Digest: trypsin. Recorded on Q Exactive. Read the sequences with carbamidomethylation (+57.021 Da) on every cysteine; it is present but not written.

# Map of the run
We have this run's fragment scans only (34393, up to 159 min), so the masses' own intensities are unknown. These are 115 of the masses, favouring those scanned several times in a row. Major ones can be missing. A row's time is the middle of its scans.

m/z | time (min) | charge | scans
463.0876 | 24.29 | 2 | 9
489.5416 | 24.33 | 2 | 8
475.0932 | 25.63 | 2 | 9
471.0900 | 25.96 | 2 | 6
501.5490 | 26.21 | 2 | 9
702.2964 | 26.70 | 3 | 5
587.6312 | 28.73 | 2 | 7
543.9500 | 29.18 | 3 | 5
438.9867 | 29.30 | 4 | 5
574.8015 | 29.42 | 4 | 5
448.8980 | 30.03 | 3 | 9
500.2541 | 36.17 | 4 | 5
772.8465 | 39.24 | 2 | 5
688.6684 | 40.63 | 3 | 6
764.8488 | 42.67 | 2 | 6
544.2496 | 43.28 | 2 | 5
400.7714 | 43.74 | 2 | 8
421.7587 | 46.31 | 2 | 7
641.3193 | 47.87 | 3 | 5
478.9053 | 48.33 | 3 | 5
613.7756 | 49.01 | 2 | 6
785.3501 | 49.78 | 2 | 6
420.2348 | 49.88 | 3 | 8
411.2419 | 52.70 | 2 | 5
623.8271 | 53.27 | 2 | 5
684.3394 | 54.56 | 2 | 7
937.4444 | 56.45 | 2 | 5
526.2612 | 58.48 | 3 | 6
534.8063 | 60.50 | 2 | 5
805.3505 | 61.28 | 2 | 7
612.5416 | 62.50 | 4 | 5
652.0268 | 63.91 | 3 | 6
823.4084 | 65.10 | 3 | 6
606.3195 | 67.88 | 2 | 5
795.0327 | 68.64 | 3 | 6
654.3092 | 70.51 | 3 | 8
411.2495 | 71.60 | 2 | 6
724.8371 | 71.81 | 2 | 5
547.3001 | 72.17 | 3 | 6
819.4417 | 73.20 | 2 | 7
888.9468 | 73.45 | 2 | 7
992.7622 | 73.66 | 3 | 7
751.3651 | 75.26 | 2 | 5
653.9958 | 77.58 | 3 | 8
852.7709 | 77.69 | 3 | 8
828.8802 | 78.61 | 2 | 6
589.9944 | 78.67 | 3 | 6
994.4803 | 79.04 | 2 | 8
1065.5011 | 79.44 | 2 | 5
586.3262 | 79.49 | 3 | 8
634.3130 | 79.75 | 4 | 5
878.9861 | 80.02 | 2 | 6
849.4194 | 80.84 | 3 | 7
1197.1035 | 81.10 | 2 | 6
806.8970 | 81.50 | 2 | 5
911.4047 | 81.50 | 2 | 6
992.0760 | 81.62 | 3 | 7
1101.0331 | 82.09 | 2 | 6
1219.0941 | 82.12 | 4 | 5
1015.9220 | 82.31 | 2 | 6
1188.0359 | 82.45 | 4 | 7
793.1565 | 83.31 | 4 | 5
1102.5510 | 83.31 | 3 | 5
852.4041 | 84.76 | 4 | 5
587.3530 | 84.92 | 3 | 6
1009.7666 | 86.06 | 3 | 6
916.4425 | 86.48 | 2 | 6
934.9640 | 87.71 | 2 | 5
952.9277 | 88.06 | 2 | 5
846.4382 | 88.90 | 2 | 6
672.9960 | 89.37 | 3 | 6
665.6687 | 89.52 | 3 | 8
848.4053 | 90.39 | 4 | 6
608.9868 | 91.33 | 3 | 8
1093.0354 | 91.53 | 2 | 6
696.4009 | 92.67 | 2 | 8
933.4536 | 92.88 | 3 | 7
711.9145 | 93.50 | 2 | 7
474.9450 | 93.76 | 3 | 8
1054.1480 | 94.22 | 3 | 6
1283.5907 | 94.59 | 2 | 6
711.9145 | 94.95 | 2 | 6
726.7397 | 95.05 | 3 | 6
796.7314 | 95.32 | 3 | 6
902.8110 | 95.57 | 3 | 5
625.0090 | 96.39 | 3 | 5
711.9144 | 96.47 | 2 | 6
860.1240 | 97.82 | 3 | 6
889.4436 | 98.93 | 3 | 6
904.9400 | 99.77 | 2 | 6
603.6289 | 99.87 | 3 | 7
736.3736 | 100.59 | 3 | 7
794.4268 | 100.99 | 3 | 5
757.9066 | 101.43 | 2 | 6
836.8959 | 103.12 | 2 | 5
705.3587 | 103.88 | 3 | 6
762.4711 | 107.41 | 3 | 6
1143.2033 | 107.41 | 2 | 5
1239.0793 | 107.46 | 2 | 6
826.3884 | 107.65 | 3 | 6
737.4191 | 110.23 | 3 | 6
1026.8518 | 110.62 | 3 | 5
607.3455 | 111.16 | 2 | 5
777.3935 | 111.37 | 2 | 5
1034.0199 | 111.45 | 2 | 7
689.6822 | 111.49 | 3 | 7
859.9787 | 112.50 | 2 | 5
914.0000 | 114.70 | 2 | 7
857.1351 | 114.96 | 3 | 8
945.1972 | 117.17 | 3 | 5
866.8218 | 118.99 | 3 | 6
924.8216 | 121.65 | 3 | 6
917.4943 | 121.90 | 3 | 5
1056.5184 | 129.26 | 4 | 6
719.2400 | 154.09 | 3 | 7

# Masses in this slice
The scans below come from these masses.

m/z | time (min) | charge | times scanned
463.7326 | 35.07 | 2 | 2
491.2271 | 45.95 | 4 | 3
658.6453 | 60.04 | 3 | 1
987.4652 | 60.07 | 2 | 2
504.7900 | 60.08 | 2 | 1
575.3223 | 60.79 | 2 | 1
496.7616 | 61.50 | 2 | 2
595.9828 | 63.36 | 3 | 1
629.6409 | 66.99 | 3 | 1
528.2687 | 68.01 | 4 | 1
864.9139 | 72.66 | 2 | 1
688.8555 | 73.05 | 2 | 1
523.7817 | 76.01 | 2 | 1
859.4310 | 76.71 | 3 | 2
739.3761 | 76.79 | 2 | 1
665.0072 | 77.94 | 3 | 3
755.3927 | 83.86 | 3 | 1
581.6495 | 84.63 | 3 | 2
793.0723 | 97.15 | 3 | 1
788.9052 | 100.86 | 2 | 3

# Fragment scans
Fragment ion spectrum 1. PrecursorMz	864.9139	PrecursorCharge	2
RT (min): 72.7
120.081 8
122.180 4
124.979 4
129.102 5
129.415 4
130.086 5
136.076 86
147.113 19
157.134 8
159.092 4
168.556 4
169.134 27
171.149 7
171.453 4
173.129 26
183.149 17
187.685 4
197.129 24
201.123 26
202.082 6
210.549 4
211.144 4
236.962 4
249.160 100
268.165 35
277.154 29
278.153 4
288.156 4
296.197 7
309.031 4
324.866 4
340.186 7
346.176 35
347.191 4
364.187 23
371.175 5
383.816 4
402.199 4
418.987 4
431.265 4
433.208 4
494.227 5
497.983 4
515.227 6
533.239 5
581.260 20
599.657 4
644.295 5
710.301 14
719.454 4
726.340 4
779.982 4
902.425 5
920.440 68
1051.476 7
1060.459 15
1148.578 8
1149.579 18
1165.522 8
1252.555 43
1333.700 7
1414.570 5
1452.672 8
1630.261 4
Likeliest peptide: YISISNMPIESSEMK [99%]
Ion assignments:
120.081 8 = ?
122.180 4 = ?
124.979 4 = ?
129.102 5 = y1-H2O
129.415 4 = ?
130.086 5 = y1-NH3
136.076 86 = immonium Y
147.113 19 = y1
157.134 8 = ?
159.092 4 = ?
168.556 4 = ?
169.134 27 = ?
171.149 7 = ?
171.453 4 = ?
173.129 26 = int. IS-CO
183.149 17 = int. PI-CO
187.685 4 = ?
197.129 24 = ?
201.123 26 = int. IS
202.082 6 = int. SN
210.549 4 = ?
211.144 4 = int. PI
236.962 4 = ?
249.160 100 = a2
268.165 35 = ?
277.154 29 = b2
278.153 4 = y2
288.156 4 = int. SIS
296.197 7 = ?
309.031 4 = ?
324.866 4 = ?
340.186 7 = int. PIE
346.176 35 = b3-H2O
347.191 4 = ?
364.187 23 = b3
371.175 5 = ?
383.816 4 = ?
402.199 4 = int. SISN
418.987 4 = ?
431.265 4 = ?
433.208 4 = ?
494.227 5 = y4
497.983 4 = ?
515.227 6 = ?
533.239 5 = ?
581.260 20 = y5
599.657 4 = ?
644.295 5 = ?
710.301 14 = y6
719.454 4 = ?
726.340 4 = ?
779.982 4 = ?
902.425 5 = y8-H2O
920.440 68 = y8
1051.476 7 = y9
1060.459 15 = ?
1148.578 8 = ?
1149.579 18 = ?
1165.522 8 = y10
1252.555 43 = y11
1333.700 7 = ?
1414.570 5 = ?
1452.672 8 = y13
1630.261 4 = ?

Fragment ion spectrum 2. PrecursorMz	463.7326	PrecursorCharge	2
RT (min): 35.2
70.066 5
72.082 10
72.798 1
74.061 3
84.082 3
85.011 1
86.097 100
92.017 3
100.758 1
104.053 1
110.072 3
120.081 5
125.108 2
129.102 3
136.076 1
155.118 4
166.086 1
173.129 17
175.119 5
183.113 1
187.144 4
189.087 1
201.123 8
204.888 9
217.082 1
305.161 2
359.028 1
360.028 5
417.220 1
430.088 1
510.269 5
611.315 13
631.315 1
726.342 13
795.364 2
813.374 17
Likeliest peptide: LSDTSTFR [99%]
Ion assignments:
70.066 5 = ?
72.082 10 = ?
72.798 1 = ?
74.061 3 = immonium T
84.082 3 = ?
85.011 1 = ?
86.097 100 = immonium L/I
92.017 3 = ?
100.758 1 = ?
104.053 1 = ?
110.072 3 = ?
120.081 5 = immonium F
125.108 2 = ?
129.102 3 = ?
136.076 1 = ?
155.118 4 = ?
166.086 1 = ?
173.129 17 = a2
175.119 5 = y1
183.113 1 = b2-H2O
187.144 4 = ?
189.087 1 = int. TS
201.123 8 = b2
204.888 9 = ?
217.082 1 = int. DT
305.161 2 = y2-NH3
359.028 1 = ?
360.028 5 = ?
417.220 1 = ?
430.088 1 = ?
510.269 5 = y4
611.315 13 = y5
631.315 1 = ?
726.342 13 = y6
795.364 2 = y7-H2O
813.374 17 = y7

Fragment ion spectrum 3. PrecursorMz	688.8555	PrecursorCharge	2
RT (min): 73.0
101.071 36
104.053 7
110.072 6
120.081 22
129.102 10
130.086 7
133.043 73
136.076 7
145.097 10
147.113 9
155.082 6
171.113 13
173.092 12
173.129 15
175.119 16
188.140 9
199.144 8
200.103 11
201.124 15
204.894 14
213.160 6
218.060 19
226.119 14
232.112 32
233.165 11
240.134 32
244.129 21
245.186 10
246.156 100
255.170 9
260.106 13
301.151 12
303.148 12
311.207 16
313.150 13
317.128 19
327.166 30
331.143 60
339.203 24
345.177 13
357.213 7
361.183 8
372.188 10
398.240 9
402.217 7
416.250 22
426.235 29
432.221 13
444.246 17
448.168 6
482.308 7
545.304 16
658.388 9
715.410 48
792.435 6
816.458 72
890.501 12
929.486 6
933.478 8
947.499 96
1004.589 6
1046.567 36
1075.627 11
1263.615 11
Likeliest peptide: IGCVMTGLIADAR [99%]
Ion assignments:
101.071 36 = ?
104.053 7 = immonium M
110.072 6 = ?
120.081 22 = ?
129.102 10 = ?
130.086 7 = ?
133.043 73 = immonium C(cam)
136.076 7 = ?
145.097 10 = ?
147.113 9 = ?
155.082 6 = ?
171.113 13 = b2
173.092 12 = ?
173.129 15 = ?
175.119 16 = y1
188.140 9 = ?
199.144 8 = ?
200.103 11 = ?
201.124 15 = ?
204.894 14 = ?
213.160 6 = ?
218.060 19 = int. GC
226.119 14 = ?
232.112 32 = int. CV-CO
233.165 11 = ?
240.134 32 = ?
244.129 21 = ?
245.186 10 = ?
246.156 100 = y2
255.170 9 = ?
260.106 13 = int. CV
301.151 12 = ?
303.148 12 = a3
311.207 16 = ?
313.150 13 = ?
317.128 19 = int. GCV
327.166 30 = ?
331.143 60 = b3
339.203 24 = ?
345.177 13 = ?
357.213 7 = ?
361.183 8 = y3
372.188 10 = ?
398.240 9 = ?
402.217 7 = ?
416.250 22 = ?
426.235 29 = ?
432.221 13 = y4
444.246 17 = ?
448.168 6 = int. GCVM
482.308 7 = ?
545.304 16 = y5
658.388 9 = y6
715.410 48 = y7
792.435 6 = ?
816.458 72 = y8
890.501 12 = ?
929.486 6 = y9-H2O
933.478 8 = ?
947.499 96 = y9
1004.589 6 = ?
1046.567 36 = y10
1075.627 11 = ?
1263.615 11 = y12

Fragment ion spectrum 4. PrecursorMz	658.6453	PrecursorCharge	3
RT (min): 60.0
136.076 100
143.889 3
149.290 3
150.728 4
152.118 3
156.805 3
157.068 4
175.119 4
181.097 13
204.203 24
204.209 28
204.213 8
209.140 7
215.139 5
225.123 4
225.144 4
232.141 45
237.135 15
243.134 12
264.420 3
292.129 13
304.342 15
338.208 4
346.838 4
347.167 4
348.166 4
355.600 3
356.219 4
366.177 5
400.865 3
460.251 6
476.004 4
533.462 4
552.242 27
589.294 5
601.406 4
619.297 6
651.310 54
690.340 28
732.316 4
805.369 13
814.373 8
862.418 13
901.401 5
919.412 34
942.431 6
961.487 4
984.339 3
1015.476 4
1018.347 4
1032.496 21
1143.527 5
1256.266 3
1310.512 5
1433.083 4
Likeliest peptide: no confident match

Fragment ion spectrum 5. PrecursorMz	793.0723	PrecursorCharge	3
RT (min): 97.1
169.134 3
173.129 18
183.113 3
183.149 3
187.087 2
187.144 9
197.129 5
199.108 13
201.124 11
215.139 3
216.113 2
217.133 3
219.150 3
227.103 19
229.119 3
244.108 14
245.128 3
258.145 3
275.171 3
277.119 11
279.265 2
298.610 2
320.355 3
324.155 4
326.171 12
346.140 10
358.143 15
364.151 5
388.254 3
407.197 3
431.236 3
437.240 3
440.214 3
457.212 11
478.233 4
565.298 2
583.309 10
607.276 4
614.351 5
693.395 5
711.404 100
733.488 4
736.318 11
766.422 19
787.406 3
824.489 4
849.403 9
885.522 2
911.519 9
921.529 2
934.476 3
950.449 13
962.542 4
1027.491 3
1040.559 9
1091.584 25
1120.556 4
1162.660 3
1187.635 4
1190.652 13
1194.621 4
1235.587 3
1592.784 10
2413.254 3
Likeliest peptide: VTPEMVKPFLDGLTLEEAMEK [99%]
Ion assignments:
169.134 3 = ?
173.129 18 = a2
183.113 3 = b2-H2O
183.149 3 = ?
187.087 2 = ?
187.144 9 = ?
197.129 5 = ?
199.108 13 = ?
201.124 11 = b2
215.139 3 = ?
216.113 2 = ?
217.133 3 = ?
219.150 3 = ?
227.103 19 = ?
229.119 3 = ?
244.108 14 = ?
245.128 3 = ?
258.145 3 = y2-H2O
275.171 3 = ?
277.119 11 = ?
279.265 2 = ?
298.610 2 = ?
320.355 3 = ?
324.155 4 = ?
326.171 12 = ?
346.140 10 = ?
358.143 15 = ?
364.151 5 = ?
388.254 3 = ?
407.197 3 = y3
431.236 3 = ?
437.240 3 = ?
440.214 3 = ?
457.212 11 = ?
478.233 4 = y4
565.298 2 = ?
583.309 10 = ?
607.276 4 = y5
614.351 5 = ?
693.395 5 = ?
711.404 100 = ?
733.488 4 = ?
736.318 11 = y6
766.422 19 = ?
787.406 3 = ?
824.489 4 = ?
849.403 9 = y7
885.522 2 = ?
911.519 9 = ?
921.529 2 = ?
934.476 3 = ?
950.449 13 = y8
962.542 4 = ?
1027.491 3 = ?
1040.559 9 = ?
1091.584 25 = ?
1120.556 4 = y10
1162.660 3 = ?
1187.635 4 = ?
1190.652 13 = ?
1194.621 4 = ?
1235.587 3 = y11
1592.784 10 = y14
2413.254 3 = ?

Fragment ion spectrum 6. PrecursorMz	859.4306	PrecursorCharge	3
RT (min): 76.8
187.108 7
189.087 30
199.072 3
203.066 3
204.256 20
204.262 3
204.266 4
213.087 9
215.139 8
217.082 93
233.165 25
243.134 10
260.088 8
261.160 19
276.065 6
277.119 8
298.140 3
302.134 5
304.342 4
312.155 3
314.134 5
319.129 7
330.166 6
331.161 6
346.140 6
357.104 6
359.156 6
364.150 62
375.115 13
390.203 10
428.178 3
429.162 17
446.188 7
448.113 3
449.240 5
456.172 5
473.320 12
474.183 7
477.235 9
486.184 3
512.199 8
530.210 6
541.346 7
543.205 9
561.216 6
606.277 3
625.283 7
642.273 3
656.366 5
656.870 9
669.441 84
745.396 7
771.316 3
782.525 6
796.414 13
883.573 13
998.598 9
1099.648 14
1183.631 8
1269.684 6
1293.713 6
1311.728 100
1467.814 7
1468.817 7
Likeliest peptide: SEFLESVDSDGVPDTDTIPVGLRK [99%]
Ion assignments:
187.108 7 = int. SV
189.087 30 = a2
199.072 3 = b2-H2O
203.066 3 = int. DS
204.256 20 = ?
204.262 3 = ?
204.266 4 = ?
213.087 9 = int. PD
215.139 8 = int. TI
217.082 93 = b2
233.165 25 = int. FL-CO
243.134 10 = int. LE
260.088 8 = int. SDG
261.160 19 = int. FL
276.065 6 = ?
277.119 8 = int. EF
298.140 3 = ?
302.134 5 = int. SVD
304.342 4 = ?
312.155 3 = int. VPD
314.134 5 = int. PDT
319.129 7 = ?
330.166 6 = int. LES
331.161 6 = ?
346.140 6 = b3-H2O
357.104 6 = ?
359.156 6 = int. SDGV
364.150 62 = b3
375.115 13 = int. DSDG
390.203 10 = int. EFL
428.178 3 = ?
429.162 17 = int. PDTD
446.188 7 = ?
448.113 3 = ?
449.240 5 = a4
456.172 5 = ?
473.320 12 = y4
474.183 7 = ?
477.235 9 = b4
486.184 3 = ?
512.199 8 = ?
530.210 6 = int. PDTDT
541.346 7 = ?
543.205 9 = ?
561.216 6 = ?
606.277 3 = b5
625.283 7 = ?
642.273 3 = ?
656.366 5 = y12++
656.870 9 = ?
669.441 84 = y6
745.396 7 = ?
771.316 3 = ?
782.525 6 = y7
796.414 13 = ?
883.573 13 = y8
998.598 9 = y9
1099.648 14 = y10
1183.631 8 = ?
1269.684 6 = ?
1293.713 6 = y12-H2O
1311.728 100 = y12
1467.814 7 = y14
1468.817 7 = y14 isotope

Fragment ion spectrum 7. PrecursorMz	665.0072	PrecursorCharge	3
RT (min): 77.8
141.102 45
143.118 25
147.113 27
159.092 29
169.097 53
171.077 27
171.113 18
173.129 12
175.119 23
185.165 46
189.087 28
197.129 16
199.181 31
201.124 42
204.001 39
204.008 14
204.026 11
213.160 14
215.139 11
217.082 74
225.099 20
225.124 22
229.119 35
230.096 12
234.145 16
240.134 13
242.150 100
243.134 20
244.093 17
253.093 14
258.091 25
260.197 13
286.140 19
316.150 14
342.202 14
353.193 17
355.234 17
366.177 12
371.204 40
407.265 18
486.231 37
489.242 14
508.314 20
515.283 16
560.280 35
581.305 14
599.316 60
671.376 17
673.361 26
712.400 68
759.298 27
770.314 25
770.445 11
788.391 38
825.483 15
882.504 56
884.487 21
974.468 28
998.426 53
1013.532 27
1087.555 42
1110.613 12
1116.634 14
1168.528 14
Likeliest peptide: APAPCSEGIDLGIIIDHSK [99%]
Ion assignments:
141.102 45 = a2
143.118 25 = ?
147.113 27 = y1
159.092 29 = ?
169.097 53 = b2
171.077 27 = ?
171.113 18 = ?
173.129 12 = ?
175.119 23 = ?
185.165 46 = ?
189.087 28 = ?
197.129 16 = ?
199.181 31 = ?
201.124 42 = ?
204.001 39 = ?
204.008 14 = ?
204.026 11 = ?
213.160 14 = ?
215.139 11 = ?
217.082 74 = ?
225.099 20 = ?
225.124 22 = ?
229.119 35 = ?
230.096 12 = ?
234.145 16 = y2
240.134 13 = b3
242.150 100 = ?
243.134 20 = ?
244.093 17 = ?
253.093 14 = ?
258.091 25 = ?
260.197 13 = ?
286.140 19 = int. GID
316.150 14 = ?
342.202 14 = int. IDL
353.193 17 = y3-H2O
355.234 17 = ?
366.177 12 = int. IDH
371.204 40 = y3
407.265 18 = ?
486.231 37 = y4
489.242 14 = ?
508.314 20 = ?
515.283 16 = ?
560.280 35 = ?
581.305 14 = y5-H2O
599.316 60 = y5
671.376 17 = ?
673.361 26 = ?
712.400 68 = y6
759.298 27 = ?
770.314 25 = b8
770.445 11 = ?
788.391 38 = ?
825.483 15 = y7
882.504 56 = y8
884.487 21 = ?
974.468 28 = ?
998.426 53 = b10
1013.532 27 = ?
1087.555 42 = ?
1110.613 12 = y10
1116.634 14 = ?
1168.528 14 = b12

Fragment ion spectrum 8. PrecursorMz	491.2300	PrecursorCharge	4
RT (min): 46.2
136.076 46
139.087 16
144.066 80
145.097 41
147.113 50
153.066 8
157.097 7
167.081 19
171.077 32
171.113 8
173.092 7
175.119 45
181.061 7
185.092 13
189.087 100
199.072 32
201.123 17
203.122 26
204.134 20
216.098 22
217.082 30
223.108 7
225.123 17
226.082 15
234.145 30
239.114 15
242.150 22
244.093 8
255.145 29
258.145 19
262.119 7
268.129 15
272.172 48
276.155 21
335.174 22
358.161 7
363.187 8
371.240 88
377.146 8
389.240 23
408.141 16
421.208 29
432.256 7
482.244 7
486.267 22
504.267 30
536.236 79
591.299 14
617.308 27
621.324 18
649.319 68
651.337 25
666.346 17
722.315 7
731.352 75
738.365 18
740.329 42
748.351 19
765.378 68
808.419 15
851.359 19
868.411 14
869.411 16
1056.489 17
Likeliest peptide: KYEDICPSTHNMDVPR [90%]
Ion assignments:
136.076 46 = immonium Y
139.087 16 = ?
144.066 80 = ?
145.097 41 = ?
147.113 50 = ?
153.066 8 = ?
157.097 7 = ?
167.081 19 = ?
171.077 32 = ?
171.113 8 = ?
173.092 7 = ?
175.119 45 = y1
181.061 7 = ?
185.092 13 = ?
189.087 100 = ?
199.072 32 = ?
201.123 17 = ?
203.122 26 = ?
204.134 20 = ?
216.098 22 = ?
217.082 30 = ?
223.108 7 = ?
225.123 17 = ?
226.082 15 = ?
234.145 30 = ?
239.114 15 = ?
242.150 22 = ?
244.093 8 = ?
255.145 29 = y2-NH3
258.145 19 = ?
262.119 7 = ?
268.129 15 = ?
272.172 48 = y2
276.155 21 = ?
335.174 22 = ?
358.161 7 = int. EDI
363.187 8 = ?
371.240 88 = y3
377.146 8 = ?
389.240 23 = ?
408.141 16 = int. YED
421.208 29 = b3
432.256 7 = ?
482.244 7 = ?
486.267 22 = y4
504.267 30 = ?
536.236 79 = b4
591.299 14 = ?
617.308 27 = y5
621.324 18 = a5
649.319 68 = b5
651.337 25 = ?
666.346 17 = ?
722.315 7 = ?
731.352 75 = y6
738.365 18 = ?
740.329 42 = ?
748.351 19 = ?
765.378 68 = ?
808.419 15 = ?
851.359 19 = ?
868.411 14 = y7
869.411 16 = ?
1056.489 17 = y9

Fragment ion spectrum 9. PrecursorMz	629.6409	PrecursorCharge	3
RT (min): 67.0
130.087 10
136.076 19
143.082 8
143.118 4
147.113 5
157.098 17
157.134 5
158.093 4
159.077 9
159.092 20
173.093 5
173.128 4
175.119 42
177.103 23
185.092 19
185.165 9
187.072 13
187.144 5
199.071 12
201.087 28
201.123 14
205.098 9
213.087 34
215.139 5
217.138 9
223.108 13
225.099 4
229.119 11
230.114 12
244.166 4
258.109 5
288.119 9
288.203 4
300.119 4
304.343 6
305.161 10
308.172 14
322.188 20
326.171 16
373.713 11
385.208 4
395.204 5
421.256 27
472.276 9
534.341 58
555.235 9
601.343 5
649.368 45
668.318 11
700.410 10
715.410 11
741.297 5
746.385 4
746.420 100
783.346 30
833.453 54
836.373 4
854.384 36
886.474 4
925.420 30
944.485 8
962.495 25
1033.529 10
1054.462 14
Likeliest peptide: no peptide assigned

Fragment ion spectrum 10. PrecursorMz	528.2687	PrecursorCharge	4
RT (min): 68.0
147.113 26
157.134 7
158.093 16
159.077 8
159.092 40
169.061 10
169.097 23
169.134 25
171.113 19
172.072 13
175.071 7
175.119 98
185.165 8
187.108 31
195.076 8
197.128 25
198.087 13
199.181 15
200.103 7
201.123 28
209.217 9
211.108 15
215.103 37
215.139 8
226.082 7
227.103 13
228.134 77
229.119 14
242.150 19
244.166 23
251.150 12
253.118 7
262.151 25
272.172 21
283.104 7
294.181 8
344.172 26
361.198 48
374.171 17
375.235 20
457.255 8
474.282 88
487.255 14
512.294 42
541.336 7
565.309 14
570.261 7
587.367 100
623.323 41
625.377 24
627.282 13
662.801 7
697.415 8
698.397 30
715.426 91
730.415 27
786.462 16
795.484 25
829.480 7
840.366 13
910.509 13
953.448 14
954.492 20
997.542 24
Likeliest peptide: KGEIHCDIEGNAAQILWR [99%]
Ion assignments:
147.113 26 = ?
157.134 7 = ?
158.093 16 = y1-NH3
159.077 8 = ?
159.092 40 = immonium W
169.061 10 = ?
169.097 23 = b2-NH3
169.134 25 = ?
171.113 19 = ?
172.072 13 = int. GN
175.071 7 = ?
175.119 98 = y1
185.165 8 = ?
187.108 31 = ?
195.076 8 = ?
197.128 25 = ?
198.087 13 = ?
199.181 15 = ?
200.103 7 = int. AQ
201.123 28 = int. DI-CO
209.217 9 = ?
211.108 15 = ?
215.103 37 = ?
215.139 8 = ?
226.082 7 = ?
227.103 13 = ?
228.134 77 = ?
229.119 14 = int. DI
242.150 19 = int. QI
244.166 23 = ?
251.150 12 = int. IH
253.118 7 = ?
262.151 25 = ?
272.172 21 = ?
283.104 7 = ?
294.181 8 = ?
344.172 26 = y2-NH3
361.198 48 = y2
374.171 17 = ?
375.235 20 = ?
457.255 8 = y3-NH3
474.282 88 = y3
487.255 14 = ?
512.294 42 = ?
541.336 7 = ?
565.309 14 = b5
570.261 7 = b10++
587.367 100 = y4
623.323 41 = ?
625.377 24 = ?
627.282 13 = b11++
662.801 7 = b12++
697.415 8 = ?
698.397 30 = y5-NH3
715.426 91 = y5
730.415 27 = ?
786.462 16 = y6
795.484 25 = ?
829.480 7 = ?
840.366 13 = b7
910.509 13 = ?
953.448 14 = b8
954.492 20 = ?
997.542 24 = ?

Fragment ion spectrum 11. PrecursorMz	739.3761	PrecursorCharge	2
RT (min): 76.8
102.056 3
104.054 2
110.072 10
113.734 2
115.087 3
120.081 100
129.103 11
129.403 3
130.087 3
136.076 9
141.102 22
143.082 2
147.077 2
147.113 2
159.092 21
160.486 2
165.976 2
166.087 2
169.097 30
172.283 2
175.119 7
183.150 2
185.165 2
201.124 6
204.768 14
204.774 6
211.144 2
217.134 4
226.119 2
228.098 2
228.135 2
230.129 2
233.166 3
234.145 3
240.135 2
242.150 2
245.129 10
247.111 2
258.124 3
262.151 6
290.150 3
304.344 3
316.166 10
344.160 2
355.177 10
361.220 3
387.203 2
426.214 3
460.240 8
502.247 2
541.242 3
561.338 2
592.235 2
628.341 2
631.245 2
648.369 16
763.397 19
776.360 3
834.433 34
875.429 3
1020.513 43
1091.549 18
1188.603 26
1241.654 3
Likeliest peptide: AAFPAWADSSIVSR [75%]
Ion assignments:
102.056 3 = ?
104.054 2 = ?
110.072 10 = ?
113.734 2 = ?
115.087 3 = a2
120.081 100 = immonium F
129.103 11 = ?
129.403 3 = ?
130.087 3 = ?
136.076 9 = ?
141.102 22 = int. PA-CO
143.082 2 = b2
147.077 2 = ?
147.113 2 = ?
159.092 21 = immonium W
160.486 2 = ?
165.976 2 = ?
166.087 2 = ?
169.097 30 = int. PA
172.283 2 = ?
175.119 7 = y1
183.150 2 = ?
185.165 2 = ?
201.124 6 = int. SI
204.768 14 = ?
204.774 6 = ?
211.144 2 = ?
217.134 4 = int. FP-CO
226.119 2 = ?
228.098 2 = ?
228.135 2 = ?
230.129 2 = int. AW-CO
233.166 3 = ?
234.145 3 = ?
240.135 2 = ?
242.150 2 = ?
245.129 10 = int. FP
247.111 2 = ?
258.124 3 = int. AW
262.151 6 = y2
290.150 3 = b3
304.344 3 = ?
316.166 10 = int. AFP
344.160 2 = ?
355.177 10 = int. PAW
361.220 3 = y3
387.203 2 = b4
426.214 3 = int. PAWA
460.240 8 = ?
502.247 2 = y9-NH3++
541.242 3 = int. PAWAD
561.338 2 = y5
592.235 2 = ?
628.341 2 = ?
631.245 2 = ?
648.369 16 = y6
763.397 19 = y7
776.360 3 = ?
834.433 34 = y8
875.429 3 = ?
1020.513 43 = y9
1091.549 18 = y10
1188.603 26 = y11
1241.654 3 = ?

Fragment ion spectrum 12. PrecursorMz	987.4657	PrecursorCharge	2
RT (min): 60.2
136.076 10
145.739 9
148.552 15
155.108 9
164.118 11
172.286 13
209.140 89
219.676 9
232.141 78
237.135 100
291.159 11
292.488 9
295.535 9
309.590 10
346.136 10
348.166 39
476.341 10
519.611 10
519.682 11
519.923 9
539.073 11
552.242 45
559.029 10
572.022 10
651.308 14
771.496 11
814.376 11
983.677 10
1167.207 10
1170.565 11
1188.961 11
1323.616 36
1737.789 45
Likeliest peptide: unassigned

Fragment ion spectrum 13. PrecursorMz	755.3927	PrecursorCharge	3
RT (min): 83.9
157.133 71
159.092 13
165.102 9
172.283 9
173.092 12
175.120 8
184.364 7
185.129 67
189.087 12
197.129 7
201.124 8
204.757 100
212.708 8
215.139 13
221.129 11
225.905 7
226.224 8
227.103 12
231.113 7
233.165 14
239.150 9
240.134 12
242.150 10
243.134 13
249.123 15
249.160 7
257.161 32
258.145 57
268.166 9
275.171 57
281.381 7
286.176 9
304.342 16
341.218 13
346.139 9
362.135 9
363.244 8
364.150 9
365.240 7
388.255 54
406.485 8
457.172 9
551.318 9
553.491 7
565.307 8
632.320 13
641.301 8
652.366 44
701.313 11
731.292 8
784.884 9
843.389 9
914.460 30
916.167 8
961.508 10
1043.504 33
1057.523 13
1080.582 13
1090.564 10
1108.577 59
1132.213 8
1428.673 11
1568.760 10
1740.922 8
Likeliest peptide: IATATRPYSFIEFDTYIQK [99%]
Ion assignments:
157.133 71 = a2
159.092 13 = ?
165.102 9 = ?
172.283 9 = ?
173.092 12 = int. AT
175.120 8 = ?
184.364 7 = ?
185.129 67 = b2
189.087 12 = ?
197.129 7 = ?
201.124 8 = ?
204.757 100 = ?
212.708 8 = ?
215.139 13 = int. IE-CO
221.129 11 = ?
225.905 7 = ?
226.224 8 = ?
227.103 12 = ?
231.113 7 = ?
233.165 14 = ?
239.150 9 = ?
240.134 12 = ?
242.150 10 = int. IQ
243.134 13 = int. IE
249.123 15 = ?
249.160 7 = ?
257.161 32 = y2-H2O
258.145 57 = y2-NH3
268.166 9 = b3-H2O
275.171 57 = y2
281.381 7 = ?
286.176 9 = b3
304.342 16 = ?
341.218 13 = ?
346.139 9 = int. FDT-H2O
362.135 9 = ?
363.244 8 = ?
364.150 9 = int. FDT
365.240 7 = ?
388.255 54 = y3
406.485 8 = ?
457.172 9 = ?
551.318 9 = y4
553.491 7 = ?
565.307 8 = ?
632.320 13 = ?
641.301 8 = ?
652.366 44 = y5
701.313 11 = ?
731.292 8 = ?
784.884 9 = ?
843.389 9 = ?
914.460 30 = y7
916.167 8 = ?
961.508 10 = b9
1043.504 33 = y8
1057.523 13 = ?
1080.582 13 = a10
1090.564 10 = b10-H2O
1108.577 59 = b10
1132.213 8 = ?
1428.673 11 = ?
1568.760 10 = ?
1740.922 8 = ?

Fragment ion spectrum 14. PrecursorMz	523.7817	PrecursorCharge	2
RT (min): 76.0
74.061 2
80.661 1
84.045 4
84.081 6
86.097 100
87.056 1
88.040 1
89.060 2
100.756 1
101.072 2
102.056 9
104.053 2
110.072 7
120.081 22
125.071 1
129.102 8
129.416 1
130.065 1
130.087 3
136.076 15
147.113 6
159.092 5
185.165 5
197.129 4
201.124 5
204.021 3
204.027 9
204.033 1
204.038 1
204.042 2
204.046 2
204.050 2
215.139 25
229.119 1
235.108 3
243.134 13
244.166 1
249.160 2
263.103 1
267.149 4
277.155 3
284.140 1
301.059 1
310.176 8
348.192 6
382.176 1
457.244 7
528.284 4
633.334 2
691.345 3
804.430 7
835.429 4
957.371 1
Likeliest peptide: LELYAFYK [99%]
Ion assignments:
74.061 2 = ?
80.661 1 = ?
84.045 4 = immonium E-H2O
84.081 6 = immonium K-NH3
86.097 100 = immonium L/I
87.056 1 = ?
88.040 1 = ?
89.060 2 = ?
100.756 1 = ?
101.072 2 = ?
102.056 9 = immonium E
104.053 2 = ?
110.072 7 = ?
120.081 22 = immonium F
125.071 1 = ?
129.102 8 = y1-H2O
129.416 1 = ?
130.065 1 = ?
130.087 3 = y1-NH3
136.076 15 = immonium Y
147.113 6 = y1
159.092 5 = ?
185.165 5 = ?
197.129 4 = ?
201.124 5 = ?
204.021 3 = ?
204.027 9 = ?
204.033 1 = ?
204.038 1 = ?
204.042 2 = ?
204.046 2 = ?
204.050 2 = ?
215.139 25 = a2
229.119 1 = ?
235.108 3 = int. YA
243.134 13 = b2
244.166 1 = ?
249.160 2 = int. LY-CO
263.103 1 = ?
267.149 4 = ?
277.155 3 = int. LY
284.140 1 = ?
301.059 1 = ?
310.176 8 = y2
348.192 6 = int. LYA
382.176 1 = int. YAF
457.244 7 = y3
528.284 4 = y4
633.334 2 = ?
691.345 3 = y5
804.430 7 = y6
835.429 4 = ?
957.371 1 = ?

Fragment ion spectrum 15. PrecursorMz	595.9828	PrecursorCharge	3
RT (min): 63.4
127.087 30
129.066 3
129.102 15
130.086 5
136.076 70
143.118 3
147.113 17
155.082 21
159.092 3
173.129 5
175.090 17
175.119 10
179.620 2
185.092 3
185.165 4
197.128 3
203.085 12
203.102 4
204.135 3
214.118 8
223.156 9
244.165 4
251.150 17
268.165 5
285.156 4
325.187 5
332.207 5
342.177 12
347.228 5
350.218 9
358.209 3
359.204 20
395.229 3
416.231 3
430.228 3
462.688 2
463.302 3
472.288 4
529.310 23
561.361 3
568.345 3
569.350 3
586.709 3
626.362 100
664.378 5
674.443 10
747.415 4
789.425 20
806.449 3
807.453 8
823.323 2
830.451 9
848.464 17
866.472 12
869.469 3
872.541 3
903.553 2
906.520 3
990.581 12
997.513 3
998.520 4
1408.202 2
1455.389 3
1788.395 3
Likeliest peptide: HIVLSGGTTMYPGLPSR [99%]
Ion assignments:
127.087 30 = int. PG-CO
129.066 3 = ?
129.102 15 = ?
130.086 5 = ?
136.076 70 = immonium Y
143.118 3 = ?
147.113 17 = ?
155.082 21 = int. PG
159.092 3 = ?
173.129 5 = ?
175.090 17 = ?
175.119 10 = y1
179.620 2 = ?
185.092 3 = int. PS
185.165 4 = ?
197.128 3 = ?
203.085 12 = ?
203.102 4 = int. TT
204.135 3 = ?
214.118 8 = ?
223.156 9 = a2
244.165 4 = ?
251.150 17 = b2
268.165 5 = int. PGL
285.156 4 = ?
325.187 5 = ?
332.207 5 = b3-H2O
342.177 12 = y3-NH3
347.228 5 = ?
350.218 9 = b3
358.209 3 = ?
359.204 20 = y3
395.229 3 = ?
416.231 3 = ?
430.228 3 = ?
462.688 2 = ?
463.302 3 = b4
472.288 4 = y4
529.310 23 = y5
561.361 3 = ?
568.345 3 = ?
569.350 3 = ?
586.709 3 = ?
626.362 100 = y6
664.378 5 = b7
674.443 10 = ?
747.415 4 = b8-H2O
789.425 20 = y7
806.449 3 = ?
807.453 8 = ?
823.323 2 = ?
830.451 9 = ?
848.464 17 = b9-H2O
866.472 12 = b9
869.469 3 = ?
872.541 3 = ?
903.553 2 = ?
906.520 3 = ?
990.581 12 = ?
997.513 3 = b10
998.520 4 = b10 isotope
1408.202 2 = ?
1455.389 3 = ?
1788.395 3 = ?
Another precursor seems to contribute: AMSTQLITSIK/2 at m/z 596.83, with 147.113 y1, 203.085 b2, 347.228 y3, 561.361 y5, 674.443 y6, 903.553 y8, 990.581 y9

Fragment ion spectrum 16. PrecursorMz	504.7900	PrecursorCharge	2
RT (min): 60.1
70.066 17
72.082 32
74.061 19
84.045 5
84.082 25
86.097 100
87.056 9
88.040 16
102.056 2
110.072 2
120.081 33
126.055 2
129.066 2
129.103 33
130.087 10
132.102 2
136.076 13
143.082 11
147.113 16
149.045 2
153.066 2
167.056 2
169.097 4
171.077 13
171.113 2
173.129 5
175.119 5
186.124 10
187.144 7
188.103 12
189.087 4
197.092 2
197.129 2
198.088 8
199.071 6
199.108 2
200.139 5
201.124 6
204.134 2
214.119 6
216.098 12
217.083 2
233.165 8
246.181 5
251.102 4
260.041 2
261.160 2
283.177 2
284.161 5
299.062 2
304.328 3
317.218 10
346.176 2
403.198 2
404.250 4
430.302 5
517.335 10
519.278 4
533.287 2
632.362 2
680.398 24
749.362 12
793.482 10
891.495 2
Likeliest peptide: NTIYSIGLK [99%]
Ion assignments:
70.066 17 = ?
72.082 32 = ?
74.061 19 = immonium T
84.045 5 = ?
84.082 25 = immonium K-NH3
86.097 100 = immonium L/I
87.056 9 = a1
88.040 16 = ?
102.056 2 = ?
110.072 2 = ?
120.081 33 = ?
126.055 2 = ?
129.066 2 = ?
129.103 33 = y1-H2O
130.087 10 = y1-NH3
132.102 2 = ?
136.076 13 = immonium Y
143.082 11 = ?
147.113 16 = y1
149.045 2 = ?
153.066 2 = ?
167.056 2 = ?
169.097 4 = ?
171.077 13 = ?
171.113 2 = int. IG
173.129 5 = int. SI-CO
175.119 5 = ?
186.124 10 = ?
187.144 7 = ?
188.103 12 = a2
189.087 4 = ?
197.092 2 = ?
197.129 2 = ?
198.088 8 = b2-H2O
199.071 6 = b2-NH3
199.108 2 = ?
200.139 5 = ?
201.124 6 = int. SI
204.134 2 = ?
214.119 6 = ?
216.098 12 = b2
217.083 2 = ?
233.165 8 = ?
246.181 5 = ?
251.102 4 = int. YS
260.041 2 = ?
261.160 2 = ?
283.177 2 = ?
284.161 5 = ?
299.062 2 = ?
304.328 3 = ?
317.218 10 = y3
346.176 2 = ?
403.198 2 = ?
404.250 4 = ?
430.302 5 = y4
517.335 10 = y5
519.278 4 = ?
533.287 2 = ?
632.362 2 = ?
680.398 24 = y6
749.362 12 = ?
793.482 10 = y7
891.495 2 = ?

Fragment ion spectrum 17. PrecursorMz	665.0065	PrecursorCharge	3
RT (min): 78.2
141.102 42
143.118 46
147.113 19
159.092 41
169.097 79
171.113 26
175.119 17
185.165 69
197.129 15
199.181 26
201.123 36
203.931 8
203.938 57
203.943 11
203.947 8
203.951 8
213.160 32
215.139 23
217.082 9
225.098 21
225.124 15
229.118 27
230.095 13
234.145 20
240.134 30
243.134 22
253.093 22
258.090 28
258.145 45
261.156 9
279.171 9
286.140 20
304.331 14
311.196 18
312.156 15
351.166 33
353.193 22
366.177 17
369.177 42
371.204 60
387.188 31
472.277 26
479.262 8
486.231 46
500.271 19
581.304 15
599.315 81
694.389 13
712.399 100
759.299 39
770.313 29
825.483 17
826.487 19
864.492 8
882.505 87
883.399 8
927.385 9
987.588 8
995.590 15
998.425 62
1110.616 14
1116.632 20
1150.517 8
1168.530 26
The same precursor as scan 7 and at about the same time. Shared peaks include scan 7's y2, y3, y4, y5, y6, y7, y8 and y10.
Likeliest peptide: APAPCSEGIDLGIIIDHSK [99%]
Ion assignments:
141.102 42 = a2
143.118 46 = int. GI-CO
147.113 19 = y1
159.092 41 = ?
169.097 79 = b2
171.113 26 = int. GI
175.119 17 = ?
185.165 69 = ?
197.129 15 = ?
199.181 26 = ?
201.123 36 = int. ID-CO
203.931 8 = ?
203.938 57 = ?
203.943 11 = ?
203.947 8 = ?
203.951 8 = ?
213.160 32 = ?
215.139 23 = ?
217.082 9 = int. SE
225.098 21 = int. HS
225.124 15 = ?
229.118 27 = int. ID
230.095 13 = int. PC-CO
234.145 20 = y2
240.134 30 = b3
243.134 22 = ?
253.093 22 = int. DH
258.090 28 = int. PC
258.145 45 = ?
261.156 9 = ?
279.171 9 = ?
286.140 20 = int. GID
304.331 14 = ?
311.196 18 = ?
312.156 15 = ?
351.166 33 = ?
353.193 22 = y3-H2O
366.177 17 = int. IDH
369.177 42 = ?
371.204 60 = y3
387.188 31 = int. SEGI
472.277 26 = ?
479.262 8 = int. IIDH
486.231 46 = y4
500.271 19 = ?
581.304 15 = y5-H2O
599.315 81 = y5
694.389 13 = y6-H2O
712.399 100 = y6
759.299 39 = ?
770.313 29 = b8
825.483 17 = y7
826.487 19 = ?
864.492 8 = y8-H2O
882.505 87 = y8
883.399 8 = b9
927.385 9 = ?
987.588 8 = ?
995.590 15 = y9
998.425 62 = b10
1110.616 14 = y10
1116.632 20 = ?
1150.517 8 = b12-H2O
1168.530 26 = b12

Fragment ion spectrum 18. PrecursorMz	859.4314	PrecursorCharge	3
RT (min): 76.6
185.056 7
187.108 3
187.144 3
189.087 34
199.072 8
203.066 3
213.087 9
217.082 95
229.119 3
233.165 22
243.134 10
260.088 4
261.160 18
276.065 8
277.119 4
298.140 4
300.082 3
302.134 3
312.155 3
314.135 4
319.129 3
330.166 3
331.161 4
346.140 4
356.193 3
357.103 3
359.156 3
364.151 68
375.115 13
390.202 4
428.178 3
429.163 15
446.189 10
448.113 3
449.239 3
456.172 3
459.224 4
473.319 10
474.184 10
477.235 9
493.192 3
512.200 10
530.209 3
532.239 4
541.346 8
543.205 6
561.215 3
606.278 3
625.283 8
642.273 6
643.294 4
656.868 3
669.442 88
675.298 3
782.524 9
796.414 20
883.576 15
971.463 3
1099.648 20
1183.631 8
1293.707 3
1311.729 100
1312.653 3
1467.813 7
Same precursor as scan 6 and at about the same time. Shared peaks include that scan's b5, y4, y6, y7, y8, y10, y12 and y14.
Likeliest peptide: SEFLESVDSDGVPDTDTIPVGLRK [90%]
Ion assignments:
185.056 7 = int. DS-H2O
187.108 3 = int. SV
187.144 3 = ?
189.087 34 = a2
199.072 8 = b2-H2O
203.066 3 = int. DS
213.087 9 = int. PD
217.082 95 = b2
229.119 3 = ?
233.165 22 = int. FL-CO
243.134 10 = int. LE
260.088 4 = int. SDG
261.160 18 = int. FL
276.065 8 = ?
277.119 4 = int. EF
298.140 4 = ?
300.082 3 = ?
302.134 3 = int. SVD
312.155 3 = int. VPD
314.135 4 = int. PDT
319.129 3 = ?
330.166 3 = int. LES
331.161 4 = ?
346.140 4 = b3-H2O
356.193 3 = ?
357.103 3 = ?
359.156 3 = int. SDGV
364.151 68 = b3
375.115 13 = int. DSDG
390.202 4 = int. EFL
428.178 3 = ?
429.163 15 = int. PDTD
446.189 10 = ?
448.113 3 = ?
449.239 3 = a4
456.172 3 = ?
459.224 4 = b4-H2O
473.319 10 = y4
474.184 10 = ?
477.235 9 = b4
493.192 3 = ?
512.200 10 = ?
530.209 3 = int. PDTDT
532.239 4 = ?
541.346 8 = ?
543.205 6 = ?
561.215 3 = ?
606.278 3 = b5
625.283 8 = ?
642.273 6 = ?
643.294 4 = int. PDTDTI
656.868 3 = ?
669.442 88 = y6
675.298 3 = b6-H2O
782.524 9 = y7
796.414 20 = ?
883.576 15 = y8
971.463 3 = ?
1099.648 20 = y10
1183.631 8 = ?
1293.707 3 = y12-H2O
1311.729 100 = y12
1312.653 3 = ?
1467.813 7 = y14

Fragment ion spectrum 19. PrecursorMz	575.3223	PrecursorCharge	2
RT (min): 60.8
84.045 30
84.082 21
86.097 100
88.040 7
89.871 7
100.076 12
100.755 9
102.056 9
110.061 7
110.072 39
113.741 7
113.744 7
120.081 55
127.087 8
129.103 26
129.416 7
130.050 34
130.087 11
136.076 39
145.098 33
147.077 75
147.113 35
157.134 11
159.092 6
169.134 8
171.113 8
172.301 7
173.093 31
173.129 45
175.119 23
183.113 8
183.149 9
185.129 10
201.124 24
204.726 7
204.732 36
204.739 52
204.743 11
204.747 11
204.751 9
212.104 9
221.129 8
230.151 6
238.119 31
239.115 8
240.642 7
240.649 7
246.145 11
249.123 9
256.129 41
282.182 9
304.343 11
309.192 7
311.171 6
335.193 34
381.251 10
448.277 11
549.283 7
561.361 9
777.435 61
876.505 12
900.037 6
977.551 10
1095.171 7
Likeliest peptide: ATTVSEILSTK [99%]
Ion assignments:
84.045 30 = immonium E-H2O
84.082 21 = immonium K-NH3
86.097 100 = immonium L/I
88.040 7 = ?
89.871 7 = ?
100.076 12 = ?
100.755 9 = ?
102.056 9 = immonium E
110.061 7 = ?
110.072 39 = ?
113.741 7 = ?
113.744 7 = ?
120.081 55 = ?
127.087 8 = ?
129.103 26 = y1-H2O
129.416 7 = ?
130.050 34 = ?
130.087 11 = y1-NH3
136.076 39 = ?
145.098 33 = a2
147.077 75 = ?
147.113 35 = y1
157.134 11 = ?
159.092 6 = ?
169.134 8 = ?
171.113 8 = ?
172.301 7 = ?
173.093 31 = b2
173.129 45 = ?
175.119 23 = ?
183.113 8 = ?
183.149 9 = ?
185.129 10 = ?
201.124 24 = ?
204.726 7 = ?
204.732 36 = ?
204.739 52 = ?
204.743 11 = ?
204.747 11 = ?
204.751 9 = ?
212.104 9 = ?
221.129 8 = ?
230.151 6 = y2-H2O
238.119 31 = ?
239.115 8 = ?
240.642 7 = ?
240.649 7 = ?
246.145 11 = a3
249.123 9 = ?
256.129 41 = b3-H2O
282.182 9 = ?
304.343 11 = ?
309.192 7 = ?
311.171 6 = ?
335.193 34 = y3
381.251 10 = ?
448.277 11 = y4
549.283 7 = ?
561.361 9 = y5
777.435 61 = y7
876.505 12 = y8
900.037 6 = ?
977.551 10 = y9
1095.171 7 = ?

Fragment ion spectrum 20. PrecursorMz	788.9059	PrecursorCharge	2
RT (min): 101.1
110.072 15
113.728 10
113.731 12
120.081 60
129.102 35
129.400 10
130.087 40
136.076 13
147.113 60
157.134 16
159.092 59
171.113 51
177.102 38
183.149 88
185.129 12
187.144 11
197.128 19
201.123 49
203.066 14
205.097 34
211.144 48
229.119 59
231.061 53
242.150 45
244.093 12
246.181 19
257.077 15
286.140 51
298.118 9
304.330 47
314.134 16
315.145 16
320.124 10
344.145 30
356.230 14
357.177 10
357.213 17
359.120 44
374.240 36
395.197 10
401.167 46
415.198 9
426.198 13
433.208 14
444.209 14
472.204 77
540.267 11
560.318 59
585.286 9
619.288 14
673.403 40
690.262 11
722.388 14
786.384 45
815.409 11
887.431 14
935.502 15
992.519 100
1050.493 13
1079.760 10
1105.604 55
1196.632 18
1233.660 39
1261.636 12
Likeliest peptide: DDIGALGFDLWQVK [99%]
Ion assignments:
110.072 15 = ?
113.728 10 = ?
113.731 12 = ?
120.081 60 = immonium F
129.102 35 = y1-H2O
129.400 10 = ?
130.087 40 = y1-NH3
136.076 13 = ?
147.113 60 = y1
157.134 16 = int. AL-CO
159.092 59 = immonium W
171.113 51 = int. IG
177.102 38 = int. GF-CO
183.149 88 = ?
185.129 12 = int. AL
187.144 11 = ?
197.128 19 = ?
201.123 49 = int. DI-CO
203.066 14 = a2
205.097 34 = int. GF
211.144 48 = ?
229.119 59 = int. DI
231.061 53 = b2
242.150 45 = int. IGA
244.093 12 = ?
246.181 19 = y2
257.077 15 = ?
286.140 51 = int. DIG
298.118 9 = ?
304.330 47 = ?
314.134 16 = ?
315.145 16 = int. WQ
320.124 10 = int. GFD
344.145 30 = b3
356.230 14 = y3-H2O
357.177 10 = int. DIGA
357.213 17 = y3-NH3
359.120 44 = ?
374.240 36 = y3
395.197 10 = ?
401.167 46 = b4
415.198 9 = int. DLW
426.198 13 = ?
433.208 14 = int. LGFD
444.209 14 = a5
472.204 77 = b5
540.267 11 = ?
560.318 59 = y4
585.286 9 = b6
619.288 14 = ?
673.403 40 = y5
690.262 11 = ?
722.388 14 = y13-H2O++
786.384 45 = ?
815.409 11 = ?
887.431 14 = ?
935.502 15 = y7
992.519 100 = y8
1050.493 13 = ?
1079.760 10 = ?
1105.604 55 = y9
1196.632 18 = ?
1233.660 39 = y11
1261.636 12 = ?

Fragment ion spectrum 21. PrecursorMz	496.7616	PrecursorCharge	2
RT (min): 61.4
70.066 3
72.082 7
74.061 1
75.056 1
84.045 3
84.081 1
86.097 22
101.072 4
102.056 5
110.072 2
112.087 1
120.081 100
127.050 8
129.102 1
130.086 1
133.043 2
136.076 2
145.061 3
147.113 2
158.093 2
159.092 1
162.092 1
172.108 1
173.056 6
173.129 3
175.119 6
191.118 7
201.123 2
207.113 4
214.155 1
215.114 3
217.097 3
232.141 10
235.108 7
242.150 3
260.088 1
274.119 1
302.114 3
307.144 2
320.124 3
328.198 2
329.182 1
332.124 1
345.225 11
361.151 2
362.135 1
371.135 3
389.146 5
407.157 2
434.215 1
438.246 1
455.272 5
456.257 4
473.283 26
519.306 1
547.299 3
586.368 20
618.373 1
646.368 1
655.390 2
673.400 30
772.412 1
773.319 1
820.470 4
Likeliest peptide: GDFSIQIGR [99%]
Ion assignments:
70.066 3 = ?
72.082 7 = ?
74.061 1 = ?
75.056 1 = ?
84.045 3 = immonium Q-NH3
84.081 1 = ?
86.097 22 = immonium L/I
101.072 4 = immonium Q
102.056 5 = ?
110.072 2 = ?
112.087 1 = immonium R-NH3
120.081 100 = immonium F
127.050 8 = ?
129.102 1 = ?
130.086 1 = ?
133.043 2 = ?
136.076 2 = ?
145.061 3 = a2
147.113 2 = ?
158.093 2 = y1-NH3
159.092 1 = ?
162.092 1 = ?
172.108 1 = ?
173.056 6 = b2
173.129 3 = int. SI-CO
175.119 6 = y1
191.118 7 = ?
201.123 2 = int. SI
207.113 4 = int. FS-CO
214.155 1 = int. IQ-CO
215.114 3 = y2-NH3
217.097 3 = int. FS-H2O
232.141 10 = y2
235.108 7 = int. FS
242.150 3 = int. IQ
260.088 1 = ?
274.119 1 = ?
302.114 3 = b3-H2O
307.144 2 = ?
320.124 3 = b3
328.198 2 = y3-NH3
329.182 1 = int. SIQ
332.124 1 = ?
345.225 11 = y3
361.151 2 = ?
362.135 1 = ?
371.135 3 = ?
389.146 5 = b4-H2O
407.157 2 = b4
434.215 1 = ?
438.246 1 = ?
455.272 5 = y4-H2O
456.257 4 = y4-NH3
473.283 26 = y4
519.306 1 = ?
547.299 3 = ?
586.368 20 = y5
618.373 1 = ?
646.368 1 = ?
655.390 2 = y6-H2O
673.400 30 = y6
772.412 1 = ?
773.319 1 = ?
820.470 4 = y7

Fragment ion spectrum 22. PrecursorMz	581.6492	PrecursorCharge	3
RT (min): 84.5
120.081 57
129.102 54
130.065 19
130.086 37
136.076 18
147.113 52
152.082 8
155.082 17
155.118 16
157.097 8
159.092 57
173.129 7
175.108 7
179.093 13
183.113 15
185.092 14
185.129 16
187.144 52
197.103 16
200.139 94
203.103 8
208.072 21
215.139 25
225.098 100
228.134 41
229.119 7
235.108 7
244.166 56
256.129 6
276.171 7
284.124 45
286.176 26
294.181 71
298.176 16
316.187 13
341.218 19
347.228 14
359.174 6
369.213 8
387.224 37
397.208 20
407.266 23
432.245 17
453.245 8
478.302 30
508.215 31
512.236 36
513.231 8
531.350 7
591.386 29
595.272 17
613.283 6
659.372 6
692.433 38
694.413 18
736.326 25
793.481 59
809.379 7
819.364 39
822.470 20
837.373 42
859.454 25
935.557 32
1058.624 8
Likeliest peptide: SHPGELDTLTTIAIFK [99%]
Ion assignments:
120.081 57 = immonium F
129.102 54 = y1-H2O
130.065 19 = ?
130.086 37 = y1-NH3
136.076 18 = ?
147.113 52 = y1
152.082 8 = ?
155.082 17 = ?
155.118 16 = ?
157.097 8 = ?
159.092 57 = ?
173.129 7 = ?
175.108 7 = ?
179.093 13 = ?
183.113 15 = ?
185.092 14 = ?
185.129 16 = ?
187.144 52 = ?
197.103 16 = a2
200.139 94 = ?
203.103 8 = ?
208.072 21 = ?
215.139 25 = ?
225.098 100 = b2
228.134 41 = ?
229.119 7 = ?
235.108 7 = ?
244.166 56 = ?
256.129 6 = ?
276.171 7 = y2-H2O
284.124 45 = int. PGE
286.176 26 = int. TIA
294.181 71 = y2
298.176 16 = int. TLT-H2O
316.187 13 = int. TLT
341.218 19 = ?
347.228 14 = ?
359.174 6 = ?
369.213 8 = ?
387.224 37 = int. TTIA
397.208 20 = int. PGEL
407.266 23 = y3
432.245 17 = ?
453.245 8 = ?
478.302 30 = y4
508.215 31 = b5
512.236 36 = int. PGELD
513.231 8 = ?
531.350 7 = ?
591.386 29 = y5
595.272 17 = ?
613.283 6 = int. PGELDT
659.372 6 = ?
692.433 38 = y6
694.413 18 = ?
736.326 25 = b7
793.481 59 = y7
809.379 7 = a8
819.364 39 = b8-H2O
822.470 20 = ?
837.373 42 = b8
859.454 25 = ?
935.557 32 = ?
1058.624 8 = ?

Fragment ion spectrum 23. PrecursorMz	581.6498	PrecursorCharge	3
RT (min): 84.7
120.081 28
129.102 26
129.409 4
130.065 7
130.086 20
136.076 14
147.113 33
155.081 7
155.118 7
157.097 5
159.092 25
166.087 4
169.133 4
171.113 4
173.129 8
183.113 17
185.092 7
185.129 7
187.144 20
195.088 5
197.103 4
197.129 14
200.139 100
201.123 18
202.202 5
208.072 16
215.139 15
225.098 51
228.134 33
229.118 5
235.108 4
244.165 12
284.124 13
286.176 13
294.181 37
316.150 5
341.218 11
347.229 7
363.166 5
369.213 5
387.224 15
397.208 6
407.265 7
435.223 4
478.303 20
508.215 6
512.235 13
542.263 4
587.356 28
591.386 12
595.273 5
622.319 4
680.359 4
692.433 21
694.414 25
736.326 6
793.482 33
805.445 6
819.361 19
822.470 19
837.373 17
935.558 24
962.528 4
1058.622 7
Same precursor as scan 22 and at about the same time. The peaks in common include that scan's b8, y1, y2, y3, y4, y5, y6 and y7.
Likeliest peptide: SHPGELDTLTTIAIFK [99%]
Ion assignments:
120.081 28 = immonium F
129.102 26 = y1-H2O
129.409 4 = ?
130.065 7 = ?
130.086 20 = y1-NH3
136.076 14 = ?
147.113 33 = y1
155.081 7 = ?
155.118 7 = ?
157.097 5 = ?
159.092 25 = ?
166.087 4 = ?
169.133 4 = ?
171.113 4 = ?
173.129 8 = ?
183.113 17 = ?
185.092 7 = ?
185.129 7 = ?
187.144 20 = ?
195.088 5 = ?
197.103 4 = a2
197.129 14 = ?
200.139 100 = ?
201.123 18 = ?
202.202 5 = ?
208.072 16 = ?
215.139 15 = ?
225.098 51 = b2
228.134 33 = ?
229.118 5 = ?
235.108 4 = ?
244.165 12 = ?
284.124 13 = int. PGE
286.176 13 = int. TIA
294.181 37 = y2
316.150 5 = ?
341.218 11 = ?
347.229 7 = ?
363.166 5 = ?
369.213 5 = ?
387.224 15 = int. TTIA
397.208 6 = int. PGEL
407.265 7 = y3
435.223 4 = ?
478.303 20 = y4
508.215 6 = b5
512.235 13 = int. PGELD
542.263 4 = ?
587.356 28 = ?
591.386 12 = y5
595.273 5 = ?
622.319 4 = ?
680.359 4 = ?
692.433 21 = y6
694.414 25 = ?
736.326 6 = b7
793.482 33 = y7
805.445 6 = ?
819.361 19 = b8-H2O
822.470 19 = ?
837.373 17 = b8
935.558 24 = ?
962.528 4 = ?
1058.622 7 = ?

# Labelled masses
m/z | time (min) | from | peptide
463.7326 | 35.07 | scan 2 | LSDTSTFR
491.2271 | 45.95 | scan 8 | KYEDICPSTHNMDVPR
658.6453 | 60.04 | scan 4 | unknown
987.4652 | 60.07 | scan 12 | unknown
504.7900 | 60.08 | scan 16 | NTIYSIGLK
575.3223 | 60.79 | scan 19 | ATTVSEILSTK
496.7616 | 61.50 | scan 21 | GDFSIQIGR
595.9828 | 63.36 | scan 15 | HIVLSGGTTMYPGLPSR
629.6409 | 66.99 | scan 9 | unknown
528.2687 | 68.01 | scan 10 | KGEIHCDIEGNAAQILWR
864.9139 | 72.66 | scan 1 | YISISNMPIESSEMK
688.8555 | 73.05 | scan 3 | IGCVMTGLIADAR
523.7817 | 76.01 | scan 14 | LELYAFYK
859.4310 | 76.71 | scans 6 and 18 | SEFLESVDSDGVPDTDTIPVGLRK
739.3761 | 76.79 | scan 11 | AAFPAWADSSIVSR (uncertain)
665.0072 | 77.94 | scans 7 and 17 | APAPCSEGIDLGIIIDHSK
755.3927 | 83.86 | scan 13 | IATATRPYSFIEFDTYIQK
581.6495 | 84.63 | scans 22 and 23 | SHPGELDTLTTIAIFK
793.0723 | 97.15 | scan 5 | VTPEMVKPFLDGLTLEEAMEK
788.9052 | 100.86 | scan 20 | DDIGALGFDLWQVK